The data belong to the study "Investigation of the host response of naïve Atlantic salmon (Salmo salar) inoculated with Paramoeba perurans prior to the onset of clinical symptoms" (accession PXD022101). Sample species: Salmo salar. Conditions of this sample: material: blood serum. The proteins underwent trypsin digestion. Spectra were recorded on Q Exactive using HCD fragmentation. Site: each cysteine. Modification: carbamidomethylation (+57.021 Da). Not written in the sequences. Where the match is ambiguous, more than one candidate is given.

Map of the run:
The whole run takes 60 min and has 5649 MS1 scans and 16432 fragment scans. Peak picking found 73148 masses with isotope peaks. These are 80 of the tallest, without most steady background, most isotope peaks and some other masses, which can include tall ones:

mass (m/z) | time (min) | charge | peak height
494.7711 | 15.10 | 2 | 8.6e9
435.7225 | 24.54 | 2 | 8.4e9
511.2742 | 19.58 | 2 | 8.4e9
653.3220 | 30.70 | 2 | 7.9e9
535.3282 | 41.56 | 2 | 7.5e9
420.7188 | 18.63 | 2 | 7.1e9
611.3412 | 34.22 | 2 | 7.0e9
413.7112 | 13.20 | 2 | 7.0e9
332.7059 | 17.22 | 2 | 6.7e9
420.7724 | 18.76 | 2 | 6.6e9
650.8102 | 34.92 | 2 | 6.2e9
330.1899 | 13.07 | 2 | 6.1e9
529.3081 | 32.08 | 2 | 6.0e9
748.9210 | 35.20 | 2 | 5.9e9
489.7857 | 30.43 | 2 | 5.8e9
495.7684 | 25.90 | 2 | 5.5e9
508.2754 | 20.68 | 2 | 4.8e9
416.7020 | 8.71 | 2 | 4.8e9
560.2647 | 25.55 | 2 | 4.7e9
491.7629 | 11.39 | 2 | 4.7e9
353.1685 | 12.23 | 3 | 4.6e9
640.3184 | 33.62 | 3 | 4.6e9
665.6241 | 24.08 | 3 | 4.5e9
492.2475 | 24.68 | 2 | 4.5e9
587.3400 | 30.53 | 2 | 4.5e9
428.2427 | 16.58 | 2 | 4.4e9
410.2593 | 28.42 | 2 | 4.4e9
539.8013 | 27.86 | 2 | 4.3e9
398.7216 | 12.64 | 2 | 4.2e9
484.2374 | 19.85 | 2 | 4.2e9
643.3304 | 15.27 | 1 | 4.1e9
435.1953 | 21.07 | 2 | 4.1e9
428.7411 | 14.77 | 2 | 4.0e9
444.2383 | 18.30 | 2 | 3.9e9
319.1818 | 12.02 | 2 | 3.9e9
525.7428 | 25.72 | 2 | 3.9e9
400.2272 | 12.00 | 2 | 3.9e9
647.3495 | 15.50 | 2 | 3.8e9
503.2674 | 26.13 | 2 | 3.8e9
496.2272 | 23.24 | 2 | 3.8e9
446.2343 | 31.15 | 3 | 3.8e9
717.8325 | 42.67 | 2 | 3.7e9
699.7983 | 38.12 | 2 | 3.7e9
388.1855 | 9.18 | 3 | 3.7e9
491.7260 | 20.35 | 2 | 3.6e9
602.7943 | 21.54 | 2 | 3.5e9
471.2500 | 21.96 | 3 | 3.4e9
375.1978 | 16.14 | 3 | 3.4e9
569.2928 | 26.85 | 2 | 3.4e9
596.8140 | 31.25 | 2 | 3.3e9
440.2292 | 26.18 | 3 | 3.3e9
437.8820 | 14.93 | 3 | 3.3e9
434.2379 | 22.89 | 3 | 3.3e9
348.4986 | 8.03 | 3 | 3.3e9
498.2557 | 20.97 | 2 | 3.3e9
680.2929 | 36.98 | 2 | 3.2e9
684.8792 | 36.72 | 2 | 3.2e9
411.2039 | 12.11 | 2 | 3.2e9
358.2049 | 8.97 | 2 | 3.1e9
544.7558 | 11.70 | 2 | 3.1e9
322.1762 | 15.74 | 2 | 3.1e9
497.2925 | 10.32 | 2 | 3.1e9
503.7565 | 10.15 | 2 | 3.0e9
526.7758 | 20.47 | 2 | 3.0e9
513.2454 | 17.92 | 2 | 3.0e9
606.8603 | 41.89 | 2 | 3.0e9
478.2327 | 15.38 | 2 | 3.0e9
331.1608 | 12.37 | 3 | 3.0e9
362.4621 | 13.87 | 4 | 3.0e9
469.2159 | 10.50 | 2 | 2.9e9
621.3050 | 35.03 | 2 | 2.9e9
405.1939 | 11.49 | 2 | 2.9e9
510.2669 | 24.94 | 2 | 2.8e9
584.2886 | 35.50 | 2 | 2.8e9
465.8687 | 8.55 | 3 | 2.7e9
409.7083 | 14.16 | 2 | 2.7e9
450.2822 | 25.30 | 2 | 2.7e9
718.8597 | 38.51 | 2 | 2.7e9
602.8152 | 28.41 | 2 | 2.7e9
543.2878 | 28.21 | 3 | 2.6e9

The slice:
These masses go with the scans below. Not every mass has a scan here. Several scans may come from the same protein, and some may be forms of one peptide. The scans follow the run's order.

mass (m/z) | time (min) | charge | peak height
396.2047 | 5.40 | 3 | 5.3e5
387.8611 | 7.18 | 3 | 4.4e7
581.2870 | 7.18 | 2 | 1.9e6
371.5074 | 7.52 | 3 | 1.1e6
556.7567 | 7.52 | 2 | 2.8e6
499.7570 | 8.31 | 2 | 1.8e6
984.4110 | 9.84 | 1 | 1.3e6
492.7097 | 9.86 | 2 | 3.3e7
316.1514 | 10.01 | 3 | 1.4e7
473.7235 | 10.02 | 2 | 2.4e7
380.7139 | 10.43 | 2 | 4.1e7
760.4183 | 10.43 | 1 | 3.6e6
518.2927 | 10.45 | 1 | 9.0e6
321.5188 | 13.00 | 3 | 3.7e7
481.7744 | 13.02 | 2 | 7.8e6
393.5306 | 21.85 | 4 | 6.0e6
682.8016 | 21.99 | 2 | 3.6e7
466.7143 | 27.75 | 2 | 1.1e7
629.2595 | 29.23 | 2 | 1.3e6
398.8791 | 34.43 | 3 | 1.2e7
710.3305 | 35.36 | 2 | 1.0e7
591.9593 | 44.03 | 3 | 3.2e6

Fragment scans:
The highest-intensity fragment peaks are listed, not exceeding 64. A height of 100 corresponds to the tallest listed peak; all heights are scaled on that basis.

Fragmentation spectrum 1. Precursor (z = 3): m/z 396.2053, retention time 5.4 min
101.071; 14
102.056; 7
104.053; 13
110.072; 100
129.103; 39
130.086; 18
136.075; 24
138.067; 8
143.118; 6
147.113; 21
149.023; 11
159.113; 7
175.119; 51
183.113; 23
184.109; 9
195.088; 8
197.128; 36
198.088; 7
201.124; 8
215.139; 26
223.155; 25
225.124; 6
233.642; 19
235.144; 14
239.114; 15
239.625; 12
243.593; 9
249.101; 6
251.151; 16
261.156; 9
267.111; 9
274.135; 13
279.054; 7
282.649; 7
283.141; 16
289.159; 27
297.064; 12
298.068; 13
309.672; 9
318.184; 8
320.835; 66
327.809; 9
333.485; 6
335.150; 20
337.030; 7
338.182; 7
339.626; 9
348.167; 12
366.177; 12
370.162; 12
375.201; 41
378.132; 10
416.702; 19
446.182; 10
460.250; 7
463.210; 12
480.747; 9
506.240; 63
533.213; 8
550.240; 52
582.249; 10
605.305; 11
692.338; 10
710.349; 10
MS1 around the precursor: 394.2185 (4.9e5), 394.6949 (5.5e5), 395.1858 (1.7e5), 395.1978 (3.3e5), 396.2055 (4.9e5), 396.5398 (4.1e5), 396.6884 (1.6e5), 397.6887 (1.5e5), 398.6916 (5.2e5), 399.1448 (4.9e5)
Annotated peaks: 175.119 -> y(1) | 375.201 -> y(3) | 506.240 -> y(4) | 605.305 -> y(5) | 692.338 -> y(6) | 184.109 -> b(3)++ | 239.625 -> b(4)-NH3++ | 282.649 -> b(5)-H2O++ | 283.141 -> b(5)-NH3++ | 101.071 -> imm. Q | 102.056 -> imm. E | 104.053 -> imm. M | 110.072 -> imm. H
Interpretation: KTHQSVMAER [almost certain, 99%]
From: Tumor necrosis factor receptor superfamily member 11B (TR11B, B5XE89)

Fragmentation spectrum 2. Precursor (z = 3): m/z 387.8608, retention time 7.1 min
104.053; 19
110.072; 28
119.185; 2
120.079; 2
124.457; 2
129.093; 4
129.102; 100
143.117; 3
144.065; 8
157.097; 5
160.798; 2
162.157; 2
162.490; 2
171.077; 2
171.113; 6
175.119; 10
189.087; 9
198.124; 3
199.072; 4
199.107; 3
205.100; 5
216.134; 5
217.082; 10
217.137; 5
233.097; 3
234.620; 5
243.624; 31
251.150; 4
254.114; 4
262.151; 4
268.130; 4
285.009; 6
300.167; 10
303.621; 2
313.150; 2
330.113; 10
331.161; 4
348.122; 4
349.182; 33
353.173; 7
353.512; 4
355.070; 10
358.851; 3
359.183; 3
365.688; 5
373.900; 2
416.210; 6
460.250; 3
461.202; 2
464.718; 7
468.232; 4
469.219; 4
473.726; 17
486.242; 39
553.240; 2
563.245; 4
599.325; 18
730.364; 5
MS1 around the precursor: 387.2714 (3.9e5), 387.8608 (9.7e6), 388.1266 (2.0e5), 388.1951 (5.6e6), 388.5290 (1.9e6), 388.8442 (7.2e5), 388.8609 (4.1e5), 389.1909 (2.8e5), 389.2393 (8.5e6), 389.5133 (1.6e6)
Annotated peaks: 175.119 -> y(1) | 262.151 -> y(2) | 349.182 -> y(3) | 486.242 -> y(4) | 243.624 -> y(4)++ | 599.325 -> y(5) | 300.167 -> y(5)++ | 730.364 -> y(6) | 365.688 -> y(6)++ | 416.210 -> y(7)++ | 473.726 -> y(8)++ | 358.851 -> y(9)+++ | 216.134 -> b(2) | 331.161 -> b(3) | 563.245 -> b(5) | 468.232 -> y(4)-H2O | 469.219 -> y(4)-NH3 | 234.620 -> y(4)-H2O++ | 464.718 -> y(8)-H2O++ | 198.124 -> b(2)-H2O | 199.107 -> b(2)-NH3 | 313.150 -> b(3)-H2O | 189.087 -> DT-CO internal | 199.072 -> DT-H2O internal | 205.100 -> TM-CO internal | 217.082 -> DT internal | 233.097 -> TM internal | 251.150 -> LH internal | 330.113 -> DTM-H2O internal | 348.122 -> DTM internal | 461.202 -> DTML internal | 104.053 -> imm. M | 110.072 -> imm. H | 359.183 -> y(9)+++ M+1
Interpretation: SKDTMLHSSR [almost certain, 99%]
From: Complement C5 isoform X1 (c5, A0A1S3PRG9)

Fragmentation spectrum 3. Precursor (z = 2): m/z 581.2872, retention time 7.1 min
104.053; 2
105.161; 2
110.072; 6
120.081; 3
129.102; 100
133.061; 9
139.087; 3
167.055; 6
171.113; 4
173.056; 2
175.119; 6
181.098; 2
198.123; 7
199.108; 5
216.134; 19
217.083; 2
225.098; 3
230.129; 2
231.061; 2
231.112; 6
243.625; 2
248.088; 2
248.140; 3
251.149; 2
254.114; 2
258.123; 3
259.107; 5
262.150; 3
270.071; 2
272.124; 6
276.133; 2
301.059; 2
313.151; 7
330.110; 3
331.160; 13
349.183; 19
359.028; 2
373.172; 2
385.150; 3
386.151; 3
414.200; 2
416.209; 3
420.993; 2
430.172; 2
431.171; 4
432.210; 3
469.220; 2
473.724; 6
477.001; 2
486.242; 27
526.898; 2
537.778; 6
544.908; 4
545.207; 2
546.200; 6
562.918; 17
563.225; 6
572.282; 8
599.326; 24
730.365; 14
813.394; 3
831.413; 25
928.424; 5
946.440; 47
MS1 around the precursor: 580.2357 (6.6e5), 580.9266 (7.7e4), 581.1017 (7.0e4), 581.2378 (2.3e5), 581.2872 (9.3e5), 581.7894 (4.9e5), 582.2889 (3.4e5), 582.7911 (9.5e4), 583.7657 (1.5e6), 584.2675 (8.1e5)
The same neutral mass as scan 2, in a different charge state and at about the same time. Recurring here: scan 2's y(1), y(2), y(3), y(4), y(5), y(6), y(7)++ and y(8)++.
Annotated peaks: 175.119 -> y(1) | 262.150 -> y(2) | 349.183 -> y(3) | 486.242 -> y(4) | 599.326 -> y(5) | 730.365 -> y(6) | 831.413 -> y(7) | 416.209 -> y(7)++ | 946.440 -> y(8) | 473.724 -> y(8)++ | 216.134 -> b(2) | 331.160 -> b(3) | 432.210 -> b(4) | 813.394 -> b(7) | 469.220 -> y(4)-NH3 | 928.424 -> y(8)-H2O | 198.123 -> b(2)-H2O | 199.108 -> b(2)-NH3 | 313.151 -> b(3)-H2O | 414.200 -> b(4)-H2O | 572.282 -> precursor-H2O++ | 217.083 -> DT internal | 225.098 -> HS internal | 251.149 -> LH internal | 104.053 -> imm. M | 110.072 -> imm. H
Interpretation: SKDTMLHSSR [almost certain, 99%]
From: Complement C5 isoform X1 (c5, A0A1S3PRG9)

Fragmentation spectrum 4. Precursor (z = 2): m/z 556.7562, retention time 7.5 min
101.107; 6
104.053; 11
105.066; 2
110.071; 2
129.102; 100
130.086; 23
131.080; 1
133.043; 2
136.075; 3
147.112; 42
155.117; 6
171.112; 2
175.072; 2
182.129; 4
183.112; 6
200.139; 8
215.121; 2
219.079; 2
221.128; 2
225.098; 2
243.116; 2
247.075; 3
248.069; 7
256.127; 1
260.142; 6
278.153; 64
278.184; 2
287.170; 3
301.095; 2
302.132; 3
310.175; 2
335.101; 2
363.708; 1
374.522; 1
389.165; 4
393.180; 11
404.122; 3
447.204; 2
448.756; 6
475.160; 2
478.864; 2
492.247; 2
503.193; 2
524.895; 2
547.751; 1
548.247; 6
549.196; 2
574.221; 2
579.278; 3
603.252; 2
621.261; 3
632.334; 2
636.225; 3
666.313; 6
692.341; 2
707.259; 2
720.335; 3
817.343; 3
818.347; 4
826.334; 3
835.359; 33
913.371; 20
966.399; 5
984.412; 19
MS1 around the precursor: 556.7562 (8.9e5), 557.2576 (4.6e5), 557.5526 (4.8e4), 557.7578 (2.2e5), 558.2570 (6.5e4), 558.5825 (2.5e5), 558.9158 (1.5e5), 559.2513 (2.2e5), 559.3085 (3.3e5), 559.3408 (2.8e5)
Annotated peaks: 147.112 -> y(1) | 278.153 -> y(2) | 393.180 -> y(3) | 492.247 -> y(4) | 579.278 -> y(5) | 666.313 -> y(6) | 826.334 -> y(7) | 913.371 -> y(8) | 984.412 -> y(9) | 200.139 -> b(2) | 287.170 -> b(3) | 447.204 -> b(4) | 621.261 -> b(6) | 720.335 -> b(7) | 835.359 -> b(8) | 966.399 -> b(9) | 129.102 -> y(1)-H2O | 130.086 -> y(1)-NH3 | 260.142 -> y(2)-H2O | 182.129 -> b(2)-H2O | 183.112 -> b(2)-NH3 | 603.252 -> b(6)-H2O | 302.132 -> b(6)-H2O++ | 817.343 -> b(8)-H2O | 101.107 -> a(1) | 692.341 -> a(7) | 547.751 -> precursor-H2O++ | 548.247 -> precursor-NH3++ | 175.072 -> SS internal | 219.079 -> DM-CO internal | 247.075 -> DM internal | 248.069 -> SC internal | 335.101 -> SCS internal | 389.165 -> SSVD internal | 104.053 -> imm. M | 133.043 -> imm. C(cam)
Interpretation: KASCSSVDMK [almost certain, 99%]
From: Complement C5 isoform X1 (c5, A0A1S3PRG9)

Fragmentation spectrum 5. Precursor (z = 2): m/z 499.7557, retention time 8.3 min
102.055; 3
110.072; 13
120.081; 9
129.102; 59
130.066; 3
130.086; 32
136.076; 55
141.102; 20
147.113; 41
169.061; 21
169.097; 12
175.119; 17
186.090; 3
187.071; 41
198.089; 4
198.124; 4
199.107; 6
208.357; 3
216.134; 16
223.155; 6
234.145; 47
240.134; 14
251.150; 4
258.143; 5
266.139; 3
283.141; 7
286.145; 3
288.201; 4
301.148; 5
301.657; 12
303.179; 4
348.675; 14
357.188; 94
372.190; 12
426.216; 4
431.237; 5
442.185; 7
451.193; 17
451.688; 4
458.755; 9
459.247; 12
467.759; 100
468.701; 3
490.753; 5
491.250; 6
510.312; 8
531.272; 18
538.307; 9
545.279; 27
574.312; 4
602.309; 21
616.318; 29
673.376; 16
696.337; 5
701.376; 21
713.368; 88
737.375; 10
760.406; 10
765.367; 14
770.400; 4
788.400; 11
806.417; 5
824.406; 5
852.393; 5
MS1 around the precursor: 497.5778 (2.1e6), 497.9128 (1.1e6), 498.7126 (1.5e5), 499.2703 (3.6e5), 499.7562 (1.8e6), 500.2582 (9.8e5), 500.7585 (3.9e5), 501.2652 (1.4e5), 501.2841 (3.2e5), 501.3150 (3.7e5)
Annotated peaks: 175.119 -> y(1) | 303.179 -> y(2) | 431.237 -> y(3) | 545.279 -> y(4) | 616.318 -> y(5) | 713.368 -> y(6) | 357.188 -> y(6)++ | 187.071 -> b(2) | 286.145 -> b(3) | 696.337 -> b(7) | 348.675 -> y(6)-NH3++ | 169.061 -> b(2)-H2O | 102.055 -> a(1) | 258.143 -> a(3) | 490.753 -> precursor-H2O++ | 491.250 -> precursor-NH3++ | 283.141 -> PAN internal
Interpretation: EGVPANQQR [almost certain, 98%]
From: Polyubiquitin-like (UBIL, B5XFU9)

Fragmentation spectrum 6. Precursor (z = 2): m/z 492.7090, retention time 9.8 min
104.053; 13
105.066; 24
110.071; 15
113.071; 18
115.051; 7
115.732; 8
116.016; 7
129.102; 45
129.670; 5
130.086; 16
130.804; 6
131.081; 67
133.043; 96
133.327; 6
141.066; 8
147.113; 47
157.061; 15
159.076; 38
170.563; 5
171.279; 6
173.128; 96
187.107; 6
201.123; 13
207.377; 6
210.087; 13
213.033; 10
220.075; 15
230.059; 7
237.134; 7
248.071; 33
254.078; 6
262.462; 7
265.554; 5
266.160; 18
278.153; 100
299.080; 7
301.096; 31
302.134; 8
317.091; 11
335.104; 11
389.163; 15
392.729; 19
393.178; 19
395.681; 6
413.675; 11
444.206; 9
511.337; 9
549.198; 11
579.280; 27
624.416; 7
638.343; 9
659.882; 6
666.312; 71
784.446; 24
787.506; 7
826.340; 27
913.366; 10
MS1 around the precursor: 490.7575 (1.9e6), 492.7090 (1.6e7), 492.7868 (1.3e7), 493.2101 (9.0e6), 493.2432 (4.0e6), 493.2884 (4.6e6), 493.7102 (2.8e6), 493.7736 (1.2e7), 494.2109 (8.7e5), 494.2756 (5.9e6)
Against scan 4, the neutral mass is about 128.09 Da lighter. Recurring here: that scan's y(1), y(2), y(3), y(5), y(6), y(7) and y(8). Shifted by that mass: that scan's b(3) to 159.076 (b(2) here).
Annotated peaks: 147.113 -> y(1) | 278.153 -> y(2) | 393.178 -> y(3) | 579.280 -> y(5) | 666.312 -> y(6) | 826.340 -> y(7) | 413.675 -> y(7)++ | 913.366 -> y(8) | 159.076 -> b(2) | 129.102 -> y(1)-H2O | 130.086 -> y(1)-NH3 | 141.066 -> b(2)-H2O | 301.096 -> b(3)-H2O | 131.081 -> a(2) | 187.107 -> SV internal | 220.075 -> SC-CO internal | 230.059 -> SC-H2O internal | 248.071 -> SC internal | 302.134 -> SVD internal | 317.091 -> SCS-H2O internal | 335.104 -> SCS internal | 389.163 -> SSVD internal | 104.053 -> imm. M | 133.043 -> imm. C(cam)
Interpretation: ASCSSVDMK [almost certain, 99%]
From: Complement C5 isoform X1 (c5, A0A1S3PRG9)

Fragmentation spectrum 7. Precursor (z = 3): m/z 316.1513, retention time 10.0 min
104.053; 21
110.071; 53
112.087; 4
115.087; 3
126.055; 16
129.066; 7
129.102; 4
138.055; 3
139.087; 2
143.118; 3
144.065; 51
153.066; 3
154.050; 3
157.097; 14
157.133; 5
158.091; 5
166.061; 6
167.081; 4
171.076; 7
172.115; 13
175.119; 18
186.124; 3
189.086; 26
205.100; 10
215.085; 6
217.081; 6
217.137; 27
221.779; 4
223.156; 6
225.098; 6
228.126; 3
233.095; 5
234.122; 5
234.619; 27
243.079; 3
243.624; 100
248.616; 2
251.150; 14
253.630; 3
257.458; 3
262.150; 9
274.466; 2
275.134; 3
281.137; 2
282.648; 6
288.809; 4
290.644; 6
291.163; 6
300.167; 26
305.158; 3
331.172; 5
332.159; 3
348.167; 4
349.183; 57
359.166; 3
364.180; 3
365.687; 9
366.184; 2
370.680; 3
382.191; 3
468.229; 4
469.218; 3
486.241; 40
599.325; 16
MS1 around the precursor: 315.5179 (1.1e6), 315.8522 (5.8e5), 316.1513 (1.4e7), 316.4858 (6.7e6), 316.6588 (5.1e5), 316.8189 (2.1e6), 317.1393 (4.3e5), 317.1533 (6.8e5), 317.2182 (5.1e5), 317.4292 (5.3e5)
Against scan 3, the neutral mass is about 215.13 Da lighter. The peaks in common include that scan's y(1), y(2), y(3), y(4) and y(5). Moved by the same mass: that scan's b(4) to 217.081 (b(2) here).
Annotated peaks: 175.119 -> y(1) | 262.150 -> y(2) | 349.183 -> y(3) | 486.241 -> y(4) | 243.624 -> y(4)++ | 599.325 -> y(5) | 300.167 -> y(5)++ | 365.687 -> y(6)++ | 217.081 -> b(2) | 158.091 -> y(1)-NH3 | 331.172 -> y(3)-H2O | 332.159 -> y(3)-NH3 | 468.229 -> y(4)-H2O | 469.218 -> y(4)-NH3 | 234.619 -> y(4)-H2O++ | 291.163 -> y(5)-H2O++ | 189.086 -> a(2) | 205.100 -> TM-CO internal | 215.085 -> TM-H2O internal | 223.156 -> LH-CO internal | 225.098 -> HS internal | 233.095 -> TM internal | 251.150 -> LH internal | 382.191 -> MLH internal | 104.053 -> imm. M | 110.071 -> imm. H | 112.087 -> imm. R-NH3
Interpretation: DTMLHSSR [almost certain, 99%]
From: Complement C5 isoform X1 (c5, A0A1S3PRG9)

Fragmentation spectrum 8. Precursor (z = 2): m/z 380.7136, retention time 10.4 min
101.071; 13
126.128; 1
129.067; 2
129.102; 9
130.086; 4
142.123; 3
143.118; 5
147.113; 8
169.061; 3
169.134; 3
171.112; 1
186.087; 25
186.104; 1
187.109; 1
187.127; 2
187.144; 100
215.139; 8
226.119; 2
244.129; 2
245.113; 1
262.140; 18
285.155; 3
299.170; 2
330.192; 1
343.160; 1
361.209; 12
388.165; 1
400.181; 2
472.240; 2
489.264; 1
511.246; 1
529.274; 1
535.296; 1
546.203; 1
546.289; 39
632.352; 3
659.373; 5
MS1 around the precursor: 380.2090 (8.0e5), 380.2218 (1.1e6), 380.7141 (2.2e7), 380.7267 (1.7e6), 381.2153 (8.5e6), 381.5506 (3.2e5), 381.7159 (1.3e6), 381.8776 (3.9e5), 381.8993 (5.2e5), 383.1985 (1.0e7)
Annotated peaks: 147.113 -> y(1) | 262.140 -> y(2) | 361.209 -> y(3) | 489.264 -> y(4) | 546.289 -> y(5) | 659.373 -> y(6) | 330.192 -> y(6)++ | 215.139 -> b(2) | 129.102 -> y(1)-H2O | 130.086 -> y(1)-NH3 | 244.129 -> y(2)-H2O | 245.113 -> y(2)-NH3 | 472.240 -> y(4)-NH3 | 187.144 -> a(2) | 143.118 -> LG-CO internal | 171.112 -> LG internal | 186.087 -> GQ internal | 285.155 -> GQV internal | 299.170 -> LGQ internal | 343.160 -> QVD internal | 400.181 -> GQVD internal | 101.071 -> imm. Q
Interpretation: TLGQVDK [almost certain, 99%]
From: Complement C5 isoform X1 (c5, A0A1S3PRG9)

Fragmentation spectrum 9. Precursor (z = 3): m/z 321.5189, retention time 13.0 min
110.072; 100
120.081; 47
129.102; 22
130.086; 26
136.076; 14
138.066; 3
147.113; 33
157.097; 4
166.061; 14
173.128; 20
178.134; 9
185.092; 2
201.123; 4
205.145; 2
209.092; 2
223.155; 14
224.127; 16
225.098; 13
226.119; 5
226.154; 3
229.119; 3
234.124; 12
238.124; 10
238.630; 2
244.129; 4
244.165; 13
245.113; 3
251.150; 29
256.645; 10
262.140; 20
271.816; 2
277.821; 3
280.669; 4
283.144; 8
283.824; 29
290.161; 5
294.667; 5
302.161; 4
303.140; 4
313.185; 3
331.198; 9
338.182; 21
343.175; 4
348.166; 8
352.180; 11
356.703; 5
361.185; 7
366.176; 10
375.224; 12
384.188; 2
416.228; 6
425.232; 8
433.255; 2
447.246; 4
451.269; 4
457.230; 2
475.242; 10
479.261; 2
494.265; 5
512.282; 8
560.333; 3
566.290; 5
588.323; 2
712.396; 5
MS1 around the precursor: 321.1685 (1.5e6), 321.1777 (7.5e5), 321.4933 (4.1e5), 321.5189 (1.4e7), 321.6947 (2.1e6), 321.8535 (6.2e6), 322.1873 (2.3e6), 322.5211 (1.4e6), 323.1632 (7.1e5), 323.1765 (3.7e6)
Annotated peaks: 147.113 -> y(1) | 262.140 -> y(2) | 375.224 -> y(3) | 512.282 -> y(4) | 256.645 -> y(4)++ | 313.185 -> y(5)++ | 712.396 -> y(6) | 356.703 -> y(6)++ | 425.232 -> y(7)++ | 283.824 -> y(7)+++ | 251.150 -> b(2) | 338.182 -> b(3) | 451.269 -> b(4) | 588.323 -> b(5) | 294.667 -> b(5)++ | 129.102 -> y(1)-H2O | 130.086 -> y(1)-NH3 | 244.129 -> y(2)-H2O | 245.113 -> y(2)-NH3 | 416.228 -> y(7)-H2O++ | 433.255 -> b(4)-H2O | 223.155 -> a(2) | 560.333 -> a(5) | 173.128 -> SL-CO internal | 201.123 -> SL internal | 225.098 -> HS internal | 229.119 -> LD internal | 366.176 -> HLD internal | 475.242 -> HSLH internal | 479.261 -> LHLD internal | 110.072 -> imm. H
Interpretation: LHSLHLDK [almost certain, 99%]
From: Insulin-like growth factor-binding protein complex acid labile subunit (LOC106607361, A0A1S3S5X3)

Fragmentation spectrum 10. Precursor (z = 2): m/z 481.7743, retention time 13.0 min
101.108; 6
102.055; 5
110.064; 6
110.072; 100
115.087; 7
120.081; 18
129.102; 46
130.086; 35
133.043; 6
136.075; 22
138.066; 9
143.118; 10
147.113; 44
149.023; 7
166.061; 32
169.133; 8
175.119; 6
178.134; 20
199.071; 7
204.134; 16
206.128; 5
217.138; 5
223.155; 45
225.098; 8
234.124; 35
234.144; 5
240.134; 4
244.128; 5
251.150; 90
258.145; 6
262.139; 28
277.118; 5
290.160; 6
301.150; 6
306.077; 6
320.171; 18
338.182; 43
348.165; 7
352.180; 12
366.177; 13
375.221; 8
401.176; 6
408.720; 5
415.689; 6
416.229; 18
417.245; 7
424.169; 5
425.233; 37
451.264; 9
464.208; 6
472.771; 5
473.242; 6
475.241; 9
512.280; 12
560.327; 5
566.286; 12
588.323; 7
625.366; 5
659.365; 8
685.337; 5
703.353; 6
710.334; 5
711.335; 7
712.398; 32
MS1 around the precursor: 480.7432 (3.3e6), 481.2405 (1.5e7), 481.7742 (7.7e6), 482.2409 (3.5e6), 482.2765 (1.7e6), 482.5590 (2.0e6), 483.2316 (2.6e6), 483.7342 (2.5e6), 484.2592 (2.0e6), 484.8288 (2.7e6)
The same neutral mass as scan 9, at another charge and at about the same time. The peaks in common include that scan's b(4), b(5), y(1), y(2), y(3), y(4), y(6) and y(7)++.
Annotated peaks: 147.113 -> y(1) | 262.139 -> y(2) | 375.221 -> y(3) | 512.280 -> y(4) | 625.366 -> y(5) | 712.398 -> y(6) | 425.233 -> y(7)++ | 251.150 -> b(2) | 338.182 -> b(3) | 451.264 -> b(4) | 588.323 -> b(5) | 408.720 -> b(7)++ | 129.102 -> y(1)-H2O | 130.086 -> y(1)-NH3 | 244.128 -> y(2)-H2O | 416.229 -> y(7)-H2O++ | 320.171 -> b(3)-H2O | 223.155 -> a(2) | 560.327 -> a(5) | 472.771 -> precursor-H2O++ | 225.098 -> HS internal | 366.177 -> HLD internal | 475.241 -> HSLH internal | 101.108 -> imm. K | 110.072 -> imm. H
Interpretation: LHSLHLDK [almost certain, 99%]
From: Insulin-like growth factor-binding protein complex acid labile subunit (LOC106607361, A0A1S3S5X3)

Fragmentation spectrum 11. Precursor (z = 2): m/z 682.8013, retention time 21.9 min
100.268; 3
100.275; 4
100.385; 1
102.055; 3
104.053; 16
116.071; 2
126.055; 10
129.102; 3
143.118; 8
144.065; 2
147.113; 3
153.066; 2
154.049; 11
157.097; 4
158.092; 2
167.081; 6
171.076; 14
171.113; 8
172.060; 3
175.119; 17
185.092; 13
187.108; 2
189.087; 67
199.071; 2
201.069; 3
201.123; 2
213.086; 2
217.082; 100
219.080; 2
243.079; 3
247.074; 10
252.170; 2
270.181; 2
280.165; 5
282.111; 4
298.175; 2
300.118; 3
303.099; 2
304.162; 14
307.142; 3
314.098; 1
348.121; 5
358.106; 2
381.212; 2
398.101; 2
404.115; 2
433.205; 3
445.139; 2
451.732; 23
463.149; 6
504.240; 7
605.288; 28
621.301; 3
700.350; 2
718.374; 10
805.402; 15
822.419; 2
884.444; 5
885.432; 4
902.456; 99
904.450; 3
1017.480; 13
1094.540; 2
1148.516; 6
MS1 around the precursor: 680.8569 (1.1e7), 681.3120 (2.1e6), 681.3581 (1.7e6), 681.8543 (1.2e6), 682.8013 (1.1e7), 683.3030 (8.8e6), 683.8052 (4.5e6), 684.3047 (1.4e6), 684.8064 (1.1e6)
Annotated peaks: 175.119 -> y(1) | 304.162 -> y(2) | 433.205 -> y(3) | 504.240 -> y(4) | 605.288 -> y(5) | 718.374 -> y(6) | 805.402 -> y(7) | 902.456 -> y(8) | 451.732 -> y(8)++ | 1017.480 -> y(9) | 1148.516 -> y(10) | 217.082 -> b(2) | 348.121 -> b(3) | 463.149 -> b(4) | 158.092 -> y(1)-NH3 | 884.444 -> y(8)-H2O | 885.432 -> y(8)-NH3 | 199.071 -> b(2)-H2O | 445.139 -> b(4)-H2O | 189.087 -> a(2) | 157.097 -> PS-CO internal | 167.081 -> PS-H2O internal | 185.092 -> PS internal | 201.123 -> SI internal | 213.086 -> DP internal | 219.080 -> MD-CO internal | 247.074 -> MD internal | 280.165 -> PSI-H2O internal | 298.175 -> PSI internal | 300.118 -> DPS internal | 102.055 -> imm. E | 104.053 -> imm. M
Interpretation: SEMDPSITAEER [almost certain, 99%]
From: Complement C5 isoform X1 (c5, A0A1S3PRG9)

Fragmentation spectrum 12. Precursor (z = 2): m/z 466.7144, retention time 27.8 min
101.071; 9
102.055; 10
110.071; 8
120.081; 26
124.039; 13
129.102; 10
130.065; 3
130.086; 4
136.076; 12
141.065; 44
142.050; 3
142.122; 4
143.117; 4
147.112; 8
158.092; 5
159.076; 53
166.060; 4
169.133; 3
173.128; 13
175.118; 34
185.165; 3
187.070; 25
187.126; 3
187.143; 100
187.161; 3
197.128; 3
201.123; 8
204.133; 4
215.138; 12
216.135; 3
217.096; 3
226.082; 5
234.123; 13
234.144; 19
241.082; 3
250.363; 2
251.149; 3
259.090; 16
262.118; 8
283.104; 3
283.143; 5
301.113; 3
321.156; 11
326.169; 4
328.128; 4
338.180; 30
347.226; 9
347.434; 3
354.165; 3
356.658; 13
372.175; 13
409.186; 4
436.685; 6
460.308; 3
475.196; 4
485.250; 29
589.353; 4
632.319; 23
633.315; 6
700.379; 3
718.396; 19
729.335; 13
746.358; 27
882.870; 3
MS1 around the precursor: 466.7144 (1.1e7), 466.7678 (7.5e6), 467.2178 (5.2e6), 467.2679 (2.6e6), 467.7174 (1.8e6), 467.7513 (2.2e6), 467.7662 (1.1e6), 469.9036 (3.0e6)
Annotated peaks: 175.118 -> y(1) | 338.180 -> y(2) | 485.250 -> y(3) | 632.319 -> y(4) | 746.358 -> y(5) | 187.070 -> b(2) | 301.113 -> b(3) | 158.092 -> y(1)-NH3 | 321.156 -> y(2)-NH3 | 729.335 -> y(5)-NH3 | 283.104 -> b(3)-H2O | 159.076 -> a(2) | 409.186 -> NFF internal | 102.055 -> imm. E | 120.081 -> imm. F | 136.076 -> imm. Y
Interpretation: GENFFYR [almost certain, 98%]
From: Papilin-like (LOC106571140, A0A1S3M8B9)
Apparently also in the isolation window: TLEEIISK, charge 2, m/z 466.77; its peaks: 147.112 -> y(1) | 215.138 -> b(2) | 234.144 -> y(2) | 347.226 -> y(3) | 460.308 -> y(4) | 589.353 -> y(5) | 718.396 -> y(6)

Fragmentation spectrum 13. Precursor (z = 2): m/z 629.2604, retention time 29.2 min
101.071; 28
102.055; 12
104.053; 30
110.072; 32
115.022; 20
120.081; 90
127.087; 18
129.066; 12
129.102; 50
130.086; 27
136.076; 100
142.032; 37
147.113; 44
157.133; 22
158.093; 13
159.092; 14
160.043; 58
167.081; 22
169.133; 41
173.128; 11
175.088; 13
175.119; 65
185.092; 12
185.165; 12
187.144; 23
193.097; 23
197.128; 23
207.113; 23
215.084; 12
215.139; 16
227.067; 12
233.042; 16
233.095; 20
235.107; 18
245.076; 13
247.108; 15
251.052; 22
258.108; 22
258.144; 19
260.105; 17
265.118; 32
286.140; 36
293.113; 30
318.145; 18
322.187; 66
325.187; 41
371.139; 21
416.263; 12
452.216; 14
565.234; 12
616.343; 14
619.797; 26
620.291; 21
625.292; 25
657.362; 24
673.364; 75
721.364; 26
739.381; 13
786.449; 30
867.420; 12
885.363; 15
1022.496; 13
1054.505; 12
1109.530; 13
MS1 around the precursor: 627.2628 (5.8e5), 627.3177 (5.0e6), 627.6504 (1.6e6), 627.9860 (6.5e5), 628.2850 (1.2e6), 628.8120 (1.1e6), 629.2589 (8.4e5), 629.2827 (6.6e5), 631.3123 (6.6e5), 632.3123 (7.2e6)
Annotated peaks: nothing assigned
Interpretation: no peptide assigned

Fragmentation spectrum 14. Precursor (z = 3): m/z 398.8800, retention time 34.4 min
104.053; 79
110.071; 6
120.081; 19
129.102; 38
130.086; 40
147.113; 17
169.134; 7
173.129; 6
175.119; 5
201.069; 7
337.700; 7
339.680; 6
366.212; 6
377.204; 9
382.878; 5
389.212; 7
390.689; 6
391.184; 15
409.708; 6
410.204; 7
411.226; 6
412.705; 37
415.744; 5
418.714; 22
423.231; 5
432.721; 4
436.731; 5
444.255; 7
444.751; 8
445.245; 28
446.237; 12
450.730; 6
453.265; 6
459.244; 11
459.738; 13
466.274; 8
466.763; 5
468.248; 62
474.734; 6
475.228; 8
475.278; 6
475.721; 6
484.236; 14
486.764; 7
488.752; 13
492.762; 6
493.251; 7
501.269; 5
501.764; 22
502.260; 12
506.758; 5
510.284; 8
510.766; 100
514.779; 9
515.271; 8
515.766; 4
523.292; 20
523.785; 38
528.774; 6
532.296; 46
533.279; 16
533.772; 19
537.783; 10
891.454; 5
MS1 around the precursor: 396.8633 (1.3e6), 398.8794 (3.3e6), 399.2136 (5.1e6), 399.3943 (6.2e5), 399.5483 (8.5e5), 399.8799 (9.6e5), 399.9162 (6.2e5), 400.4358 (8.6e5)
Annotated peaks: nothing assigned
Interpretation: no peptide assigned

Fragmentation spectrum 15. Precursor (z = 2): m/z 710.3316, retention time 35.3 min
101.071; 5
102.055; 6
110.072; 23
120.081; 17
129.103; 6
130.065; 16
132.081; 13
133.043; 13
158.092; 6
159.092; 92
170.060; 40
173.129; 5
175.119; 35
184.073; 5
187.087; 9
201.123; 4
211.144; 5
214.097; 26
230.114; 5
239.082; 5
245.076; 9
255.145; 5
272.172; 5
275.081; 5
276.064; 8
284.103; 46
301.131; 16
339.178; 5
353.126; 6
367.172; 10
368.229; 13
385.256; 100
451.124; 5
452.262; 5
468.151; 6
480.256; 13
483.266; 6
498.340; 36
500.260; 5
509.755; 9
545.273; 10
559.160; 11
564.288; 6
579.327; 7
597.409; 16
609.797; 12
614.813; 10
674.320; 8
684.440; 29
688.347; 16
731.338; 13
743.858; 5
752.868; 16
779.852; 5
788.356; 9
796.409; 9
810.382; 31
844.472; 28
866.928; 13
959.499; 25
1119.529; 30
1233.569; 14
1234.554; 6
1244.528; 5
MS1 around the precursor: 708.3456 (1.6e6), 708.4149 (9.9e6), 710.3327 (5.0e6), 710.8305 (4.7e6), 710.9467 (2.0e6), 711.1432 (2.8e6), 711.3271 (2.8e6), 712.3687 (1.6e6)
Annotated peaks: 175.119 -> y(1) | 385.256 -> y(3) | 498.340 -> y(4) | 597.409 -> y(5) | 684.440 -> y(6) | 844.472 -> y(7) | 959.499 -> y(8) | 480.256 -> y(8)++ | 1119.529 -> y(9) | 1233.569 -> y(10) | 301.131 -> b(2) | 158.092 -> y(1)-NH3 | 368.229 -> y(3)-NH3 | 284.103 -> b(2)-NH3 | 559.160 -> b(4)-NH3 | 211.144 -> LP internal | 275.081 -> NC internal | 276.064 -> CD internal | 133.043 -> imm. C(cam) | 159.092 -> imm. W
Interpretation: WNCDCSVLPLR [almost certain, 99%]
From: Insulin-like growth factor-binding protein complex acid labile subunit (LOC106607361, A0A1S3S5X3)

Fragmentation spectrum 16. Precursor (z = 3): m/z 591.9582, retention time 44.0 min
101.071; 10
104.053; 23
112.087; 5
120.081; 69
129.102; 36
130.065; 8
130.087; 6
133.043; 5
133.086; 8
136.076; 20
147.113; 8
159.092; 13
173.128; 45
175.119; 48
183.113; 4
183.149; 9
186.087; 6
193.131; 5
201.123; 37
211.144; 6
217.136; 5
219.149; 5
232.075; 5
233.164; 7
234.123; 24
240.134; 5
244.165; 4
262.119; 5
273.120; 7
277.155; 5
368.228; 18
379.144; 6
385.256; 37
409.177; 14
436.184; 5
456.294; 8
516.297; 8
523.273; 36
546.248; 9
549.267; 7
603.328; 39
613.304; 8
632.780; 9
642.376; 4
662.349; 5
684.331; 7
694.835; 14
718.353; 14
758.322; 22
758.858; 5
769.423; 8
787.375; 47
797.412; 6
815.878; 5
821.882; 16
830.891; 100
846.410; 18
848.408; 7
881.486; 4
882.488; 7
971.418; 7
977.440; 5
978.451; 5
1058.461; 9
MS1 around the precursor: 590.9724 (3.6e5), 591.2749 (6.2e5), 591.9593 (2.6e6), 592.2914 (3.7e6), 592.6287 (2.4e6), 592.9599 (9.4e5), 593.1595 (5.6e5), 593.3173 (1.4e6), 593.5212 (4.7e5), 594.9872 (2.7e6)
Annotated peaks: nothing assigned
Interpretation: unassigned

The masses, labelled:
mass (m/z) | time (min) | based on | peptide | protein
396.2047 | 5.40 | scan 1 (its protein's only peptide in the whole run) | KTHQSVMAER | TR11B (rests on one peptide)
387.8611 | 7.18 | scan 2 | SKDTMLHSSR | Complement C5 isoform X1 (A0A1S3PRG9)
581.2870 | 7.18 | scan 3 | SKDTMLHSSR | Complement C5 isoform X1 (A0A1S3PRG9)
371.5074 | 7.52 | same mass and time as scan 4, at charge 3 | KASCSSVDMK | Complement C5 isoform X1 (A0A1S3PRG9)
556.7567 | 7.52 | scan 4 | KASCSSVDMK | Complement C5 isoform X1 (A0A1S3PRG9)
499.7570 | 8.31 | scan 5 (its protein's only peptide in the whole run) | EGVPANQQR | UBIL (rests on one peptide)
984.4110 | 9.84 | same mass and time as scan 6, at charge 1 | ASCSSVDMK | Complement C5 isoform X1 (A0A1S3PRG9)
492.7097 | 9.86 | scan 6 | ASCSSVDMK | Complement C5 isoform X1 (A0A1S3PRG9)
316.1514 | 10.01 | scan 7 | DTMLHSSR | Complement C5 isoform X1 (A0A1S3PRG9)
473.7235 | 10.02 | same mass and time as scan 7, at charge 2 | DTMLHSSR | Complement C5 isoform X1 (A0A1S3PRG9)
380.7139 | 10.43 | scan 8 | TLGQVDK | Complement C5 isoform X1 (A0A1S3PRG9)
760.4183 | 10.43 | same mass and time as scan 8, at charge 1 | TLGQVDK | Complement C5 isoform X1 (A0A1S3PRG9)
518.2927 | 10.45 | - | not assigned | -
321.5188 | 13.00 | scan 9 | LHSLHLDK | Insulin-like growth factor-binding protein complex acid labile subunit (A0A1S3S5X3)
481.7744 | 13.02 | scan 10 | LHSLHLDK | Insulin-like growth factor-binding protein complex acid labile subunit (A0A1S3S5X3)
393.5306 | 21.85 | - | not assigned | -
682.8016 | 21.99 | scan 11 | SEMDPSITAEER | Complement C5 isoform X1 (A0A1S3PRG9)
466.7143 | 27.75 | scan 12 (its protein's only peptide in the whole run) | GENFFYR | Papilin-like (A0A1S3M8B9) (rests on one peptide)
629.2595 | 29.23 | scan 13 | not assigned | -
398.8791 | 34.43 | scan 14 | not assigned | -
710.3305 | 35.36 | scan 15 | WNCDCSVLPLR | Insulin-like growth factor-binding protein complex acid labile subunit (A0A1S3S5X3)
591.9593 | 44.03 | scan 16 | not assigned | -

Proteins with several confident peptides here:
- Scans 2, 3, 4, 6, 7, 8 and 11: 6 peptides of Complement C5 isoform X1 (c5, A0A1S3PRG9). These scans cover residues 1101-1107, 1406-1415, 1552-1563 and 1618-1627 of its 1692 residues.
- Scans 9, 10 and 15: 2 peptides of Insulin-like growth factor-binding protein complex acid labile subunit (LOC106607361, A0A1S3S5X3). These scans cover residues 382-389 and 533-543 of its 600 residues.